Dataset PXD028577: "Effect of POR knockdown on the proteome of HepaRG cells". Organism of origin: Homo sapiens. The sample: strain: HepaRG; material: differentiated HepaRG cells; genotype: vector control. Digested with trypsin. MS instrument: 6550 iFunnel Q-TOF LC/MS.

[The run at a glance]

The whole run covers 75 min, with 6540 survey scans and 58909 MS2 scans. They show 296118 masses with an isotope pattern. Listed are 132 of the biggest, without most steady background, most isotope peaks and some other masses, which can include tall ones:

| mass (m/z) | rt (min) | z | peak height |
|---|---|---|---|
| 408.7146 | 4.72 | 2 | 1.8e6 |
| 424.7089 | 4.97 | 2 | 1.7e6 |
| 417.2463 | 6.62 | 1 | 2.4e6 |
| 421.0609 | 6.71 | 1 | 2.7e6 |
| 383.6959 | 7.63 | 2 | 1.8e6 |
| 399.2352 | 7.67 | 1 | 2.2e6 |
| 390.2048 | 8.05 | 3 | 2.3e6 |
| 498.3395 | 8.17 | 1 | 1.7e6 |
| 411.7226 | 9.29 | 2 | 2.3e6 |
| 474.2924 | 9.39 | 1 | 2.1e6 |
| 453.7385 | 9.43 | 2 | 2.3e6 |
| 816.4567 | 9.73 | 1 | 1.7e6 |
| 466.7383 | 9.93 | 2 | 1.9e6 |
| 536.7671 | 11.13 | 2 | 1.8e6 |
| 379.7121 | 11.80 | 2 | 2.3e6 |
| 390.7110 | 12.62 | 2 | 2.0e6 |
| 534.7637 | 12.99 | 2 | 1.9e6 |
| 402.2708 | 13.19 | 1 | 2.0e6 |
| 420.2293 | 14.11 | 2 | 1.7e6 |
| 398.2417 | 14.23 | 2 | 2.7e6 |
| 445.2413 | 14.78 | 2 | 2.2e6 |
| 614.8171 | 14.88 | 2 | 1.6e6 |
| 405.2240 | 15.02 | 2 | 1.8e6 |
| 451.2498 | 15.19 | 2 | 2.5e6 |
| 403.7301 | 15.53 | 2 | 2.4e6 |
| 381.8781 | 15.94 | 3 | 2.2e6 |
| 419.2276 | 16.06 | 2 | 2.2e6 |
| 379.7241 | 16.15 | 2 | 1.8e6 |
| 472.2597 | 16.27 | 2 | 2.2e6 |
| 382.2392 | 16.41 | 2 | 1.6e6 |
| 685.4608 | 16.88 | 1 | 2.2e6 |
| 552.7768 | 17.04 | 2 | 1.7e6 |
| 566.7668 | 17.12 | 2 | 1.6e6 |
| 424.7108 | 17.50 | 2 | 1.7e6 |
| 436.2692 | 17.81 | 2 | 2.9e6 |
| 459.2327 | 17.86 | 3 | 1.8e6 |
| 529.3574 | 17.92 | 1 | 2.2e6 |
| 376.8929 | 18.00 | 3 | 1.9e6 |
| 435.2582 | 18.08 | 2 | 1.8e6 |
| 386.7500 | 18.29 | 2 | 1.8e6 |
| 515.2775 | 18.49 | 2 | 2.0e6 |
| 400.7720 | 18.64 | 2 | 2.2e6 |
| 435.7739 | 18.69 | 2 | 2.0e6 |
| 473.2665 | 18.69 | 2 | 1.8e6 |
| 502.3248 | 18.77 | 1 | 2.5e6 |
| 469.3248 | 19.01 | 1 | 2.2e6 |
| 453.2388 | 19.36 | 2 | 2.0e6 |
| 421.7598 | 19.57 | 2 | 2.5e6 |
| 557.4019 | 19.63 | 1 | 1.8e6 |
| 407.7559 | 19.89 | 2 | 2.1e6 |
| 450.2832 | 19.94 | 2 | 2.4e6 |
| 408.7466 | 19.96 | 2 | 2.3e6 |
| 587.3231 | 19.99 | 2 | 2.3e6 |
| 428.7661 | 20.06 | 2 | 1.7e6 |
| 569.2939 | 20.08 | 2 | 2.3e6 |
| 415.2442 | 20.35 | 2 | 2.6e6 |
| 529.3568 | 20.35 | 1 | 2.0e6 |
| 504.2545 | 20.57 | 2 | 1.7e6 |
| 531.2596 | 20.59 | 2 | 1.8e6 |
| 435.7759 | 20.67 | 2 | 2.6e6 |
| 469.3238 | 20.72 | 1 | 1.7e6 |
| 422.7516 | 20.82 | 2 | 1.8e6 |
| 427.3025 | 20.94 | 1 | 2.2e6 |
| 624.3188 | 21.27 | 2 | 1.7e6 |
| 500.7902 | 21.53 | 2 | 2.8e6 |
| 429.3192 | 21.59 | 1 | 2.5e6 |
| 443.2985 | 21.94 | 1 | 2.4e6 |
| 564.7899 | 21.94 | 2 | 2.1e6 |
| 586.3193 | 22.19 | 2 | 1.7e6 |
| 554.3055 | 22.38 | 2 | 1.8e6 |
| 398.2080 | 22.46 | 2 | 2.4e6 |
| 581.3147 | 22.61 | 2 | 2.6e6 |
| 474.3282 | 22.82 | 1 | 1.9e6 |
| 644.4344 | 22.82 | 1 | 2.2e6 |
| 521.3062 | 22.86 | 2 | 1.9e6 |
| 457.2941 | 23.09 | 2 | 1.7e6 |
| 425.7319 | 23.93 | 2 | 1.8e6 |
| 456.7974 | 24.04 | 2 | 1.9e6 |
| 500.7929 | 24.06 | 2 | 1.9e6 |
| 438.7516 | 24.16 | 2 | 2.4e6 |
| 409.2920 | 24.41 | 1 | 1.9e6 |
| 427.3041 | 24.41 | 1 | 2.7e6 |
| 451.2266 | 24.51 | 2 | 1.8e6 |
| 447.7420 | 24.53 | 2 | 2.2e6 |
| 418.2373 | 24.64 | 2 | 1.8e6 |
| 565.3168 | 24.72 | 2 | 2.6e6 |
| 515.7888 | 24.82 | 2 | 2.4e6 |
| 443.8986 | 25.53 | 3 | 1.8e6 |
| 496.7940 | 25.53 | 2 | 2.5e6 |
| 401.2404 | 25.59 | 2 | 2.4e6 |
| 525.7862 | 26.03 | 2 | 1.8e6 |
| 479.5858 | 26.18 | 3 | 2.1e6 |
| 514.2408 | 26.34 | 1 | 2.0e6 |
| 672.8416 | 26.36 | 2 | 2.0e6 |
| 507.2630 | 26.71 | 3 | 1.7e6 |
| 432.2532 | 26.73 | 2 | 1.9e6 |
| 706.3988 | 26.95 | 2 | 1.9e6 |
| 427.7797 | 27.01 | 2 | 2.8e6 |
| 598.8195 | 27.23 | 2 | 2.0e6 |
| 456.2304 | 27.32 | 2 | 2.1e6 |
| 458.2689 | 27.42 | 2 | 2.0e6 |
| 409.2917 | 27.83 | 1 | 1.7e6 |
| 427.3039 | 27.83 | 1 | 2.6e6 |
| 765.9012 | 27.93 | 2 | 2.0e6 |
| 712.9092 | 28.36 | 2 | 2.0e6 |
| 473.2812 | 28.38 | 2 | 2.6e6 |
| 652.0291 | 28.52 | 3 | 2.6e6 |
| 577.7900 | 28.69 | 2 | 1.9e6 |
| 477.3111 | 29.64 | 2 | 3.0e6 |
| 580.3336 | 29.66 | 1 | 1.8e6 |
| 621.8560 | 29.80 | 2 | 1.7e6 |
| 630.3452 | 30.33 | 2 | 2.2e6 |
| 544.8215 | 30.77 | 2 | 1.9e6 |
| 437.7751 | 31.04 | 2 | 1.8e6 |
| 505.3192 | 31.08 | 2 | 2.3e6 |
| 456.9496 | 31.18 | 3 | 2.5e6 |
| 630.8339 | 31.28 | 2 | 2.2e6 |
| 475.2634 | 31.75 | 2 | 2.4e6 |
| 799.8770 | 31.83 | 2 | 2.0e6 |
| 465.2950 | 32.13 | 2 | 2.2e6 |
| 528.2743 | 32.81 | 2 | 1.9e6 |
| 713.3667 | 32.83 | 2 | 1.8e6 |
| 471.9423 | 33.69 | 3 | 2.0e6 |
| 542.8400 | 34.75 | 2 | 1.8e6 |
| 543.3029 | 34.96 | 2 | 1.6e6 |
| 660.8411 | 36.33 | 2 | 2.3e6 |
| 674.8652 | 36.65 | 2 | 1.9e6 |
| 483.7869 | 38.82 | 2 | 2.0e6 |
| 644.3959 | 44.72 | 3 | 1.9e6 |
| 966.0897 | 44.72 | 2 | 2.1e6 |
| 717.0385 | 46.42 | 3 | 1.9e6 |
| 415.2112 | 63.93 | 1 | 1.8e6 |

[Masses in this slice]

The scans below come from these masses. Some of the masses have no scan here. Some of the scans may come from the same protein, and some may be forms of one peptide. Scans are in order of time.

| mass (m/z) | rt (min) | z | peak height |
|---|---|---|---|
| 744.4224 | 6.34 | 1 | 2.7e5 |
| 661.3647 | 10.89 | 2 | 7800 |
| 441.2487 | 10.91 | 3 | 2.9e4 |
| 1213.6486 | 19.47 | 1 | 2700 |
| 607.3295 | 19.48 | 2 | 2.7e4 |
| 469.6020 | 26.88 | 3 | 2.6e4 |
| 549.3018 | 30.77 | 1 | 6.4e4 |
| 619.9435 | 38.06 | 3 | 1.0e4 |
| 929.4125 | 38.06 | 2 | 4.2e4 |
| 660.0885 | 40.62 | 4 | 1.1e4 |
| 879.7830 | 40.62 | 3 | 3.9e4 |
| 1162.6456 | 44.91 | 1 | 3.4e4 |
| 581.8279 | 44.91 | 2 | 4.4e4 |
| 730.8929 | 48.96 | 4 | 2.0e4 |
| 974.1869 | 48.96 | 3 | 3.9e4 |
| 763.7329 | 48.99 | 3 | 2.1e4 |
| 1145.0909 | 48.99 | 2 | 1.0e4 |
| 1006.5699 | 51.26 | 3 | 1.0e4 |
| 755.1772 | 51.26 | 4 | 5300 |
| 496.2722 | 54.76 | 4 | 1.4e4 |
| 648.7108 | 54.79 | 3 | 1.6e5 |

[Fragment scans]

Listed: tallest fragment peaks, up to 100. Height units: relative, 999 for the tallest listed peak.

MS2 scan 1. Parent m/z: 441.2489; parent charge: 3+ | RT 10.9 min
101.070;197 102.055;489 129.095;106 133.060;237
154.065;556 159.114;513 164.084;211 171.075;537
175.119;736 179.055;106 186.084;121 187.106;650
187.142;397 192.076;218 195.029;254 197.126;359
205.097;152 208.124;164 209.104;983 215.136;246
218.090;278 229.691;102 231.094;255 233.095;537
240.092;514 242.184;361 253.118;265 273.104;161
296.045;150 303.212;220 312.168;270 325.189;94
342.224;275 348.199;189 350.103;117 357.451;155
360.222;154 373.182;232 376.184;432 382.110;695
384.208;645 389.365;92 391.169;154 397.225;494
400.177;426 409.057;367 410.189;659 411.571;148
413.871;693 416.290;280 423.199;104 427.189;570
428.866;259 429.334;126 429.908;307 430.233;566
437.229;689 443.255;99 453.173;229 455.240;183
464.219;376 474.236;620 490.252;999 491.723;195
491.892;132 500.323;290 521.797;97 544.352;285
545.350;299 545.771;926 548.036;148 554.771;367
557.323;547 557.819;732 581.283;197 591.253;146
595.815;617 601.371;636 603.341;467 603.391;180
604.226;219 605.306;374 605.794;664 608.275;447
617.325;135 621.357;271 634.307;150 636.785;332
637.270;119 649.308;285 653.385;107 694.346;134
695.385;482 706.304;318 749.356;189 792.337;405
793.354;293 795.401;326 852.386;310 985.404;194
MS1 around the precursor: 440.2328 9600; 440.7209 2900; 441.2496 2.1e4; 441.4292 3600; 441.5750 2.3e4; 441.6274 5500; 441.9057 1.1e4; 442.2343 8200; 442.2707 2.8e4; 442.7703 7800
Explained peaks: y1 = 175.119, y2 = 303.212, y3 = 416.290, y4 = 544.352, y5 = 601.371, y9 2+ = 521.797, y10 2+ = 557.323, b2 = 209.104, b4 2+ = 205.097, b6 = 608.275, y11-NH3 2+ = 617.325, b4-H2O = 391.169, b6-NH3 = 591.253, imm. Q = 101.070, imm. E = 102.055
Leading candidate: AHAEQAIGQLKR
Confidence: fairly high
Protein: Bile acid-CoA:amino acid N-acyltransferase (BAAT, Q14032)

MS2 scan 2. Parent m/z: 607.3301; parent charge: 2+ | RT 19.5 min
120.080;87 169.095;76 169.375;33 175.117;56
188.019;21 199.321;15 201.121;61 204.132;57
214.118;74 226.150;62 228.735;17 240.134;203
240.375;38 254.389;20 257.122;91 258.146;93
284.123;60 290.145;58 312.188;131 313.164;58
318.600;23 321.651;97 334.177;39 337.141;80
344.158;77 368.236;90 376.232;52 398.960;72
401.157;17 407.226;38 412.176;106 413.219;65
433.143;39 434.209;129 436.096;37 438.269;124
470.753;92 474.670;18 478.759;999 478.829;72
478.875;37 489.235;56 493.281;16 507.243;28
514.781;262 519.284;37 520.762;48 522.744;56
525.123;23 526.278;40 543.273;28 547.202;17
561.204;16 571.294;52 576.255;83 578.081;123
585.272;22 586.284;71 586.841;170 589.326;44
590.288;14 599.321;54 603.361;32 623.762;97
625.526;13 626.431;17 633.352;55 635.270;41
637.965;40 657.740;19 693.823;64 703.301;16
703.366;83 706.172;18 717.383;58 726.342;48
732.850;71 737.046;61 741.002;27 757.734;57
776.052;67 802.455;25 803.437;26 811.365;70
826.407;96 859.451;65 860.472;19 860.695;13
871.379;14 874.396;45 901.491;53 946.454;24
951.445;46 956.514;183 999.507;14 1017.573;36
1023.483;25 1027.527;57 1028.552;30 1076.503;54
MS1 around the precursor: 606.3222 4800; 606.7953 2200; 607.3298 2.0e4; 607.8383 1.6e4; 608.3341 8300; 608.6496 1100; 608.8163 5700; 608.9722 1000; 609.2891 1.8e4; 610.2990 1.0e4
Explained peaks: y1 = 175.117, y2 = 290.145, y4 = 489.235, y5 = 590.288, y6 = 703.366, y7 = 802.455, y8 = 859.451, y9 = 956.514, y9 2+ = 478.759, b3 = 258.146, b2-H2O = 169.095, b3-H2O = 240.134, b6-H2O = 493.281
Leading candidate: VSAPGVLTAQDR
Confidence: high
Protein: 182 kDa tankyrase-1-binding protein (TNKS1BP1, Q9C0C2)

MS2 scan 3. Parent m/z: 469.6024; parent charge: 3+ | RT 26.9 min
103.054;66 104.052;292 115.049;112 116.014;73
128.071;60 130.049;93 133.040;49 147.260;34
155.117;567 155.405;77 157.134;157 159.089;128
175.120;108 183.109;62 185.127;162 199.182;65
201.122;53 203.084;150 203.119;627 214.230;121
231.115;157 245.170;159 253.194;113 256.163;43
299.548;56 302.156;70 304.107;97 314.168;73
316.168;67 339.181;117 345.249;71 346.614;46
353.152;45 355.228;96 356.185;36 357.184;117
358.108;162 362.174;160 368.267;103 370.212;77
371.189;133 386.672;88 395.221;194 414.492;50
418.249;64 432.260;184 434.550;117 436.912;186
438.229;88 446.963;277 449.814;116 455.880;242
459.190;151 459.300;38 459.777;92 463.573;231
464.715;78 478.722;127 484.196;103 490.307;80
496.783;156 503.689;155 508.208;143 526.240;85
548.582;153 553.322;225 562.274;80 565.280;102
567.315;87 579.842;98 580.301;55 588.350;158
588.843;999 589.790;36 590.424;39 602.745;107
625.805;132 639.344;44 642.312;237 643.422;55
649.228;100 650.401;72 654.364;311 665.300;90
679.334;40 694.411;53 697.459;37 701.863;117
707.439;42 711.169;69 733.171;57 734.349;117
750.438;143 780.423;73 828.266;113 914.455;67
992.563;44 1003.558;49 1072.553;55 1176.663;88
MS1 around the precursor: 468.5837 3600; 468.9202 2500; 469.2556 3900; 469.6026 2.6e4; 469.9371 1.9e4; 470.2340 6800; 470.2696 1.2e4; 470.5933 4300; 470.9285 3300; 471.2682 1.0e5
Explained peaks: y1 = 175.120, y3 = 459.300, y6 = 750.438, y7 2+ = 432.260, y8 = 992.563, y8 2+ = 496.783, y9 2+ = 553.322, y10 = 1176.663, y10 2+ = 588.843, y11 2+ = 654.364, b2 = 231.115, b3 = 302.156, y10-H2O 2+ = 579.842, b6-H2O = 639.344, a2 = 203.119, int. ALE = 314.168, int. MAL = 316.168, imm. M = 104.052
Leading candidate: VMALELGPHK[Carbamyl]IR
Confidence: fairly high
Protein: L-xylulose reductase (DCXR, Q7Z4W1)

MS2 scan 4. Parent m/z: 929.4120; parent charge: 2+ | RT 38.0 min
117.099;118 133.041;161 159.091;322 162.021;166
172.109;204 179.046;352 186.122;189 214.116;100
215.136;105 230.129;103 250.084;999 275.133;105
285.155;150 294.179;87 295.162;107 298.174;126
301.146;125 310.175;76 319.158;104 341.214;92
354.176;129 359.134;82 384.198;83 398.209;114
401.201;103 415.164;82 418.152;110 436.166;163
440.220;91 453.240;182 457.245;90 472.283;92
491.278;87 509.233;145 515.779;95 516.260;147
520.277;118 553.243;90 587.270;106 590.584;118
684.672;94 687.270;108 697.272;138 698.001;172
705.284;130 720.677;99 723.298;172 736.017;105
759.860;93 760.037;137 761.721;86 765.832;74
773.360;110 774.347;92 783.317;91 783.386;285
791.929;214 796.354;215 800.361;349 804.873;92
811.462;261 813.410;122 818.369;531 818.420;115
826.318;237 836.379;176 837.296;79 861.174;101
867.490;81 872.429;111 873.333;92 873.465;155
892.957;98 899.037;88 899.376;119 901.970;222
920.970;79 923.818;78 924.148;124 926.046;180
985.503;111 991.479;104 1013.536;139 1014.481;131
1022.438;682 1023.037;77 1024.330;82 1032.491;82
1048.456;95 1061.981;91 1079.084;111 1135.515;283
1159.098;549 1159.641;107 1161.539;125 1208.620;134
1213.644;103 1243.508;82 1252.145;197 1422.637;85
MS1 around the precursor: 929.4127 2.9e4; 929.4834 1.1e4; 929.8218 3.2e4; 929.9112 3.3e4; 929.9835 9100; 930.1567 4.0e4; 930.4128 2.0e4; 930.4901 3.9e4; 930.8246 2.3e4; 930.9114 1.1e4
Explained peaks: y1 = 179.046, y2 = 250.084, y3 = 436.166, y6 = 697.272, y7 = 826.318, y9 = 1022.438, y10 = 1135.515, b8 = 723.298, b9 = 836.379, b11 = 1032.491, b12 = 1161.539, b15 = 1422.637, y3-H2O = 418.152, b4-H2O = 359.134, b8-H2O = 705.284, b9-H2O = 818.369, b11-H2O = 1014.481, imm. C(cam) = 133.041, imm. W = 159.091
Leading candidate: SGMTTGSTLPVEGGFWAC[Carbamidomethyl]
Confidence: fairly high
Protein: L-xylulose reductase (DCXR, Q7Z4W1)

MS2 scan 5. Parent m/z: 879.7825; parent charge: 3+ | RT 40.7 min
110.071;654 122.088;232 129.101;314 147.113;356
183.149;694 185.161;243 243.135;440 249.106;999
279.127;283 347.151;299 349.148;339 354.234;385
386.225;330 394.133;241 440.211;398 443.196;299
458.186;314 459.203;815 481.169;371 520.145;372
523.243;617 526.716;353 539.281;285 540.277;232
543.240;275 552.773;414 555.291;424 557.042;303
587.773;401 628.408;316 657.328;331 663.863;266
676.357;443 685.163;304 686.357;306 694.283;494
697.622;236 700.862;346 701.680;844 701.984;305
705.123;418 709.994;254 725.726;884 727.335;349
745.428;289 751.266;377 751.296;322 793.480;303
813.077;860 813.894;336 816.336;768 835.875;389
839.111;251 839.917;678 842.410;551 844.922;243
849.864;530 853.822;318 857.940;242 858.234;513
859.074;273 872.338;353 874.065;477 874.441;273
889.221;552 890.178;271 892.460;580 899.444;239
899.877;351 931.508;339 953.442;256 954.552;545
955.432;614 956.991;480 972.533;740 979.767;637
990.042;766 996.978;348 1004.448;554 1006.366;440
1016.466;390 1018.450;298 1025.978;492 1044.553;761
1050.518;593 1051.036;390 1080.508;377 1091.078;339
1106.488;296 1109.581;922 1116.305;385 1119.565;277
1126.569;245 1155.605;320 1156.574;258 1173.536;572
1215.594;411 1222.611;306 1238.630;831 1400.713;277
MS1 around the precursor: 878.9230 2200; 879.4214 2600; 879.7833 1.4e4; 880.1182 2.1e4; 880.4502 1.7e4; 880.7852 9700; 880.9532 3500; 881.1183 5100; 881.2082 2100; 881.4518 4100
Explained peaks: y4 = 543.240, y8 = 899.444, y10 = 1109.581, y10 2+ = 555.291, y11 = 1238.630, y12 2+ = 676.357, y21 2+ = 1156.574, b4 = 440.211, b5 = 539.281, b11 = 1173.536, a2 = 183.149, imm. H = 110.071
Leading candidate: LPDNVTFEEGALIEPLSVGIHAC[Carbamidomethyl]R
Confidence: fairly high
Protein: Sorbitol dehydrogenase (SORD, Q00796)

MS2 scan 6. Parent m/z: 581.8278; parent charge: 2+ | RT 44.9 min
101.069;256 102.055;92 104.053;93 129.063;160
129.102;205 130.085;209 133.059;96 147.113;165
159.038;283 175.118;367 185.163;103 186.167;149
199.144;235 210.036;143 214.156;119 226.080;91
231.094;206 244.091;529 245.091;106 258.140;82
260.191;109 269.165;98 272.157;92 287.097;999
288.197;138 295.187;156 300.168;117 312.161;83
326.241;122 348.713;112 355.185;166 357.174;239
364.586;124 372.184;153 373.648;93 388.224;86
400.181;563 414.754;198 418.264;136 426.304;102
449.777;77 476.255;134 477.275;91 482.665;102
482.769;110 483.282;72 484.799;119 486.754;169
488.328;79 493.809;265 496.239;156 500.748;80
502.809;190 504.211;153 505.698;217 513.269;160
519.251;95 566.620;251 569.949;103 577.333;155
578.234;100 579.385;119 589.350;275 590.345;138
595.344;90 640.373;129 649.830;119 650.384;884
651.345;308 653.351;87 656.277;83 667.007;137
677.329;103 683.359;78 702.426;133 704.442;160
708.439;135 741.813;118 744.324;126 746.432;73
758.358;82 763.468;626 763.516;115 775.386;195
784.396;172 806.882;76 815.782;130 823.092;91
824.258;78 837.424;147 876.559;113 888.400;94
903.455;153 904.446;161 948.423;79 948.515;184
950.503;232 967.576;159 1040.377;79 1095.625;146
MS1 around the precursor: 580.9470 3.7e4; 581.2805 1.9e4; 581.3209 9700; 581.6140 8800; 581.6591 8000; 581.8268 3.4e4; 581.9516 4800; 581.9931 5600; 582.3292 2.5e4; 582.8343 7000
Explained peaks: y1 = 147.113, y5 = 650.384, y6 = 763.468, y7 = 876.559, y8 2+ = 502.809, b1 = 159.038, b2 = 287.097, b3 = 400.181, b4 = 513.269, b7 = 903.455, y1-H2O = 129.102, y1-NH3 = 130.085, y6-NH3 = 746.432, b4-NH3 = 496.239, a3 = 372.184
Leading candidate: [Carbamyl]-DQLIYNLLK
Confidence: fairly high
Protein: L-lactate dehydrogenase A chain (LDHA, P00338)

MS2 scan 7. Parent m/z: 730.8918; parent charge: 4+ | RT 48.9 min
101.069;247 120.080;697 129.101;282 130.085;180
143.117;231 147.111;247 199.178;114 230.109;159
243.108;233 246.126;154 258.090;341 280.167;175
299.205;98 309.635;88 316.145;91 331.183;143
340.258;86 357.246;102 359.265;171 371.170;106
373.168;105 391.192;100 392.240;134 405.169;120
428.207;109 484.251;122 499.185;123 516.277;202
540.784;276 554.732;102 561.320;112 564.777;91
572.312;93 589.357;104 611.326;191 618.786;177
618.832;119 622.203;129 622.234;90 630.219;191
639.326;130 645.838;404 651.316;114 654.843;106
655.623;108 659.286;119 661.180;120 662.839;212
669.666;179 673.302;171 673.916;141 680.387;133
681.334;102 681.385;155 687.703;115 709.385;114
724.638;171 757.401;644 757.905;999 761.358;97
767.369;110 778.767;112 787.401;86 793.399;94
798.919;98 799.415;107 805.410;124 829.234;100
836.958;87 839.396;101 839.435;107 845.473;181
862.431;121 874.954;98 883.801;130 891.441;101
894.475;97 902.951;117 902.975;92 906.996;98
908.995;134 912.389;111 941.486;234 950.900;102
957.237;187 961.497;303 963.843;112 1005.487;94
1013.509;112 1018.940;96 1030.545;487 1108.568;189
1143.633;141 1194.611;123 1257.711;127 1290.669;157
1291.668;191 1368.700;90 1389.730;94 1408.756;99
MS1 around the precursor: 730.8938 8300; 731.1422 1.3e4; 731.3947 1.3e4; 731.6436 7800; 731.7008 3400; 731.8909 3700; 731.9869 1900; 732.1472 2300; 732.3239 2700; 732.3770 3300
Explained peaks: y1 = 147.111, y3 = 359.265, y5 = 561.320, y8 = 845.473, y10 = 1030.545, y11 = 1143.633, y11 2+ = 572.312, y14 2+ = 757.401, y17 2+ = 906.996, b4 = 391.192, b8 = 862.431, b9 = 961.497, b10 = 1108.568, b11 2+ = 611.326, b12 2+ = 654.843, y1-H2O = 129.101, y1-NH3 = 130.085, y10-NH3 = 1013.509, b12-H2O = 1290.669, b12-NH3 = 1291.668, b12-H2O 2+ = 645.838, b13-H2O = 1389.730, a2 = 143.117, int. GIK = 299.205, int. PC[Carbamidomethyl]I = 371.170, int. GISD = 373.168, imm. Q = 101.069, imm. F = 120.080, y14 2+ iso1 = 757.905
Leading candidate: GLYGIKDDVFLSVPC[Carbamidomethyl]ILGQNGISDLVK
Confidence: high
Protein: L-lactate dehydrogenase A chain (LDHA, P00338)

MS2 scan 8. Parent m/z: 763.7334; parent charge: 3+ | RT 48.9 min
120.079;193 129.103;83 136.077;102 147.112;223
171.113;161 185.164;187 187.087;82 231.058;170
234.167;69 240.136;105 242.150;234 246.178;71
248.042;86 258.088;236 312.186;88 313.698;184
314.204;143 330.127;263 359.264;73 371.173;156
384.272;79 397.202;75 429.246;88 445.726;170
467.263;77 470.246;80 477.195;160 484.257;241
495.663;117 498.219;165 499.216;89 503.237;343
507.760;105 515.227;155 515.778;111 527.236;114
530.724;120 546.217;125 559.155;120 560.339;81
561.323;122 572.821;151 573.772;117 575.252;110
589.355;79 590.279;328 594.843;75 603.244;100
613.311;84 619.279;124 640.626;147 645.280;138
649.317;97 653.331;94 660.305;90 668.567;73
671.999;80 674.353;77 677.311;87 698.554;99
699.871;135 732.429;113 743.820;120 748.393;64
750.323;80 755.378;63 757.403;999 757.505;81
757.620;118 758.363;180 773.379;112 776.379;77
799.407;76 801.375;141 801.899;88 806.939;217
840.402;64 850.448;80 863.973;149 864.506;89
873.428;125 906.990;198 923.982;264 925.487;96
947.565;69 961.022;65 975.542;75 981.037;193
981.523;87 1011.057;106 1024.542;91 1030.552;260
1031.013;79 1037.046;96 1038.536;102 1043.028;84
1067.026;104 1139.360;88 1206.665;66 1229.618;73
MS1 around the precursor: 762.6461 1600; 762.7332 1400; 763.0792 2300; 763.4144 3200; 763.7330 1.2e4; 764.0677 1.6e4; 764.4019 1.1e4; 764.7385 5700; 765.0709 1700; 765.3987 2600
Relative to scan 7, this peptide measures about 631.36 Da lighter. The peaks in common include scan 7's y1, y3, y5, y10, y14 2+ and y17 2+.
Explained peaks: y1 = 147.112, y2 = 246.178, y3 = 359.264, y5 = 561.323, y10 = 1030.552, y10 2+ = 515.778, y14 2+ = 757.403, y15 2+ = 806.939, y16 2+ = 850.448, y17 2+ = 906.990, b2 = 231.058, b3 = 330.127, b4 = 477.195, b5 = 590.279, b6 = 677.311, b7 = 776.379, b8 = 873.428, y1-H2O = 129.103, y13-H2O 2+ = 699.871, y14-H2O 2+ = 748.393, b7-H2O = 758.363, a6 = 649.317, int. PC[Carbamidomethyl]I = 371.173, int. PC[Carbamidomethyl]IL = 484.257, imm. F = 120.079
Leading candidate: DDVFLSVPC[Carbamidomethyl]ILGQNGISDLVK
Confidence: high
Protein: L-lactate dehydrogenase A chain (LDHA, P00338)

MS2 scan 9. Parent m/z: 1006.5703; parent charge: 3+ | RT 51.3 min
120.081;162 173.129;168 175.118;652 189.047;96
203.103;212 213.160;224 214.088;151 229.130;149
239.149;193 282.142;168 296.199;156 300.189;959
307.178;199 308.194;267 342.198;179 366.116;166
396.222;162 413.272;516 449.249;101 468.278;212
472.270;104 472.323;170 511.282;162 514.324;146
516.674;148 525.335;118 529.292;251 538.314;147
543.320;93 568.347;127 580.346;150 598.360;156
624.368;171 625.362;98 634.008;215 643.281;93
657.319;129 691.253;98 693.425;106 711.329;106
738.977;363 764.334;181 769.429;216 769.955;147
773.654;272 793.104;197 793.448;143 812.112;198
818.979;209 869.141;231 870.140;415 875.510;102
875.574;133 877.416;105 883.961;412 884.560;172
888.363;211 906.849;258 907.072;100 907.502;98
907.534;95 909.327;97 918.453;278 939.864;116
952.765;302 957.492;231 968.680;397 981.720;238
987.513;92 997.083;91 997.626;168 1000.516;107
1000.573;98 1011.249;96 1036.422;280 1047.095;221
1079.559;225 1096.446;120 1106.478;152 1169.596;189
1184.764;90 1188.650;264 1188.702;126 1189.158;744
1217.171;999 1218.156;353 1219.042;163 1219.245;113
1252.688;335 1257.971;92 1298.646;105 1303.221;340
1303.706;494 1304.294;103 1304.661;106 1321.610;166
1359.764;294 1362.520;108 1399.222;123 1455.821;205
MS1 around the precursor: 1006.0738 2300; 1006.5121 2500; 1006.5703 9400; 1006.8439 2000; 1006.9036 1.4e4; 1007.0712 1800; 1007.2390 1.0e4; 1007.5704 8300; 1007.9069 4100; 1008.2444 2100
Explained peaks: y1 = 175.118, y8 = 987.513, y14 2+ = 818.979, y15 2+ = 875.510, y18 2+ = 1047.095, y20 2+ = 1188.650, y21 2+ = 1217.171, y22 2+ = 1252.688, y23 2+ = 1303.221, y24 2+ = 1359.764, y25 3+ = 939.864, b3 = 300.189, b4 = 413.272, b5 = 514.324, b7-H2O = 624.368, b9-H2O = 907.502, a2 = 173.129, p-H2O 3+ = 1000.573
Leading candidate: SLVITAGPWTNQLLRPLGIEMPLQTLR
Confidence: fairly high
Protein: Peroxisomal sarcosine oxidase (PIPOX, Q9P0Z9)

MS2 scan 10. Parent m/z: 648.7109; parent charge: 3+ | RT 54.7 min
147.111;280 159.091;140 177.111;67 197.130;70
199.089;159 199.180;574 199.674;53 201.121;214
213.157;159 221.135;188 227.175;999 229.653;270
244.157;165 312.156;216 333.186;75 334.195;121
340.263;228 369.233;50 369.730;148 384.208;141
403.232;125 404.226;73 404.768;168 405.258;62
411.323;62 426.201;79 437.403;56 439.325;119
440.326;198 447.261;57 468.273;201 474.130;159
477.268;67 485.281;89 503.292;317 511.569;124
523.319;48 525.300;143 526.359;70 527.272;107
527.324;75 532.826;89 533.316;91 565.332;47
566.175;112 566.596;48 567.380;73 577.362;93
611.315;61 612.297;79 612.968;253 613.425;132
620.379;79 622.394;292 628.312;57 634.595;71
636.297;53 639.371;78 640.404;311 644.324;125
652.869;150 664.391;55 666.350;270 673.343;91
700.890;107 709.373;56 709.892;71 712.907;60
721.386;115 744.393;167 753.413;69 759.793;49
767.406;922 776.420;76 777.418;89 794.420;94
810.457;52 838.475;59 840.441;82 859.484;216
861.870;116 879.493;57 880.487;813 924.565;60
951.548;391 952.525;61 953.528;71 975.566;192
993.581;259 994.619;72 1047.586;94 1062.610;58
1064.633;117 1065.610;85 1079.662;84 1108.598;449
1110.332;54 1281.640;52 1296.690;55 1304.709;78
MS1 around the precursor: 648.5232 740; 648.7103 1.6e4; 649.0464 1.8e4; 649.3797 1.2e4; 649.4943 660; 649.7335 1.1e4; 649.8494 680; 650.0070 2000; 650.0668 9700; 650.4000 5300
Explained peaks: y1 = 147.111, y2 = 333.186, y3 = 404.226, y4 = 503.292, y5 = 666.350, y6 = 767.406, y6 2+ = 384.208, y7 = 880.487, y8 = 993.581, y9 = 1108.598, y11 = 1304.709, y11 2+ = 652.869, y12 2+ = 709.892, y13 2+ = 753.413, y15 2+ = 859.484, b2 = 227.175, b3 = 340.263, b4 = 439.325, b5 = 526.359, b6 = 640.404, b9 = 951.548, b10 = 1064.633, y8-H2O = 975.566, y12-H2O 2+ = 700.890, y13-H2O 2+ = 744.393, y14-NH3 2+ = 794.420, b6-H2O = 622.394, a2 = 199.180, int. PV = 197.130, int. IV = 213.157, int. PVD = 312.156, int. LTYV = 477.268, int. PVDILT = 639.371, imm. W = 159.091
Leading candidate: LLIVSNPVDILTYVAWK
Confidence: fairly high
Protein: L-lactate dehydrogenase A chain (LDHA, P00338) (or a close relative)

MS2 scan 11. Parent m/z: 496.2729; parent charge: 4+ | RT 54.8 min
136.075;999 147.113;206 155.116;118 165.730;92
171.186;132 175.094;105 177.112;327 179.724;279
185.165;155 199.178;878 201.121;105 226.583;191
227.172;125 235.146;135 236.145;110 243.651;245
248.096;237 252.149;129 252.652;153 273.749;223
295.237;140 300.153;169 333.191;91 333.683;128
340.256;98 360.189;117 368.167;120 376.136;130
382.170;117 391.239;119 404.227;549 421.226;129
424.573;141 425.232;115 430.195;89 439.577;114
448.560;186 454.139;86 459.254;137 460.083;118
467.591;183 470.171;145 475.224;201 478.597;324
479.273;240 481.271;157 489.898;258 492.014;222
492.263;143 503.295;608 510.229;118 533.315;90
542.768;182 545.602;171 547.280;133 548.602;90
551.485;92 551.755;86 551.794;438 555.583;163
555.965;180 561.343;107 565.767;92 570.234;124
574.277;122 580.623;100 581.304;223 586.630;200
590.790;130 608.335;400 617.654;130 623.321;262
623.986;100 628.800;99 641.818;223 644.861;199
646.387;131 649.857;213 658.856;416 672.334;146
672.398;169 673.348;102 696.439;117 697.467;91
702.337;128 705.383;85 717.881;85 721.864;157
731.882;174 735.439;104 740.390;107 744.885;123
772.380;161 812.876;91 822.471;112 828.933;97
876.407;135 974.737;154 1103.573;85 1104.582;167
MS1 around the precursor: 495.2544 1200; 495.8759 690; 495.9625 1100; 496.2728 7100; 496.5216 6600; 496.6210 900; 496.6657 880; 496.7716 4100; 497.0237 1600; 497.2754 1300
Against scan 10, this peptide measures about 37.95 Da heavier. Recurring here: that scan's b2, b3, y1, y2, y3 and y4. Moved by the same mass, divided by the ion's charge: scan 10's y13 2+ to 772.380.
Explained peaks: y1 = 147.113, y2 = 333.191, y3 = 404.227, y4 = 503.295, y4 2+ = 252.149, y5 2+ = 333.683, y10 2+ = 623.321, y13 2+ = 772.380, b2 = 227.172, b3 = 340.256, a2 = 199.178, p-NH3 4+ = 492.014, imm. Y = 136.075, p-NH3 4+ iso1 = 492.263
Leading candidate: LLIVSNPVDILTYVAWK plus a calcium ion in place of two protons (+37.947 Da), site not determined
Confidence: medium
Runners-up: LIIVSNPVDILTYVAWK and a calcium ion in place of two protons (+37.947 Da), position not fixed by the fragments - very low
Leucine and isoleucine cannot be told apart here.
Protein: L-lactate dehydrogenase A chain (LDHA, P00338) (or a close relative)

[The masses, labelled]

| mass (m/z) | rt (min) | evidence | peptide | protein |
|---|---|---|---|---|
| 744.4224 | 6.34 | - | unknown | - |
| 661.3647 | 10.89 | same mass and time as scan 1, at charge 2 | AHAEQAIGQLKR | BAAT |
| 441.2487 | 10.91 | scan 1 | AHAEQAIGQLKR | BAAT |
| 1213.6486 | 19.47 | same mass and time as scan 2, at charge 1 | VSAPGVLTAQDR | TNKS1BP1 |
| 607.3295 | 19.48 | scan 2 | VSAPGVLTAQDR | TNKS1BP1 |
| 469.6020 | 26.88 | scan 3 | VMALELGPHK[Carbamyl]IR | DCXR |
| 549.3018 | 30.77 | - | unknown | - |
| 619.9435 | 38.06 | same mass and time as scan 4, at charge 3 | SGMTTGSTLPVEGGFWAC[Carbamidomethyl] | DCXR |
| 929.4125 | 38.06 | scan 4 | SGMTTGSTLPVEGGFWAC[Carbamidomethyl] | DCXR |
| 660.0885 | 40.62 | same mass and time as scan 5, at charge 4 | LPDNVTFEEGALIEPLSVGIHAC[Carbamidomethyl]R | SORD |
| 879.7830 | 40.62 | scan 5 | LPDNVTFEEGALIEPLSVGIHAC[Carbamidomethyl]R | SORD |
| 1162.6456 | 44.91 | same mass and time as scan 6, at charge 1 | [Carbamyl]-DQLIYNLLK | LDHA |
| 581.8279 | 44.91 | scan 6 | [Carbamyl]-DQLIYNLLK | LDHA |
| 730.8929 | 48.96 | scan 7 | GLYGIKDDVFLSVPC[Carbamidomethyl]ILGQNGISDLVK | LDHA |
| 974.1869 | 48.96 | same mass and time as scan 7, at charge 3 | GLYGIKDDVFLSVPC[Carbamidomethyl]ILGQNGISDLVK | LDHA |
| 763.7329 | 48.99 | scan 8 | DDVFLSVPC[Carbamidomethyl]ILGQNGISDLVK | LDHA |
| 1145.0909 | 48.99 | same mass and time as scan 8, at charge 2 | DDVFLSVPC[Carbamidomethyl]ILGQNGISDLVK | LDHA |
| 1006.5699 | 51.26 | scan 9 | SLVITAGPWTNQLLRPLGIEMPLQTLR | PIPOX |
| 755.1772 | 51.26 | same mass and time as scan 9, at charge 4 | SLVITAGPWTNQLLRPLGIEMPLQTLR | PIPOX |
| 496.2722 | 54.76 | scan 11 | LLIVSNPVDILTYVAWK with a calcium ion in place of two protons (+37.947 Da) (unlocalised) (I or L uncertain) | LDHA (or a close relative) |
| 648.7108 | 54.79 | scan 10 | LLIVSNPVDILTYVAWK | LDHA (or a close relative) |

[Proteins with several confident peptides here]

- Scans 3 and 4: 2 peptides of L-xylulose reductase (DCXR, Q7Z4W1). These scans cover residues 162-173 and 227-244 of its 244 residues.
- Scans 6, 7, 8, 10 and 11: 4 peptides of L-lactate dehydrogenase A chain (LDHA, P00338). These scans cover residues 6-14, 133-149 and 279-305 of its 332 residues. 1 of the peptides could also come from a close relative.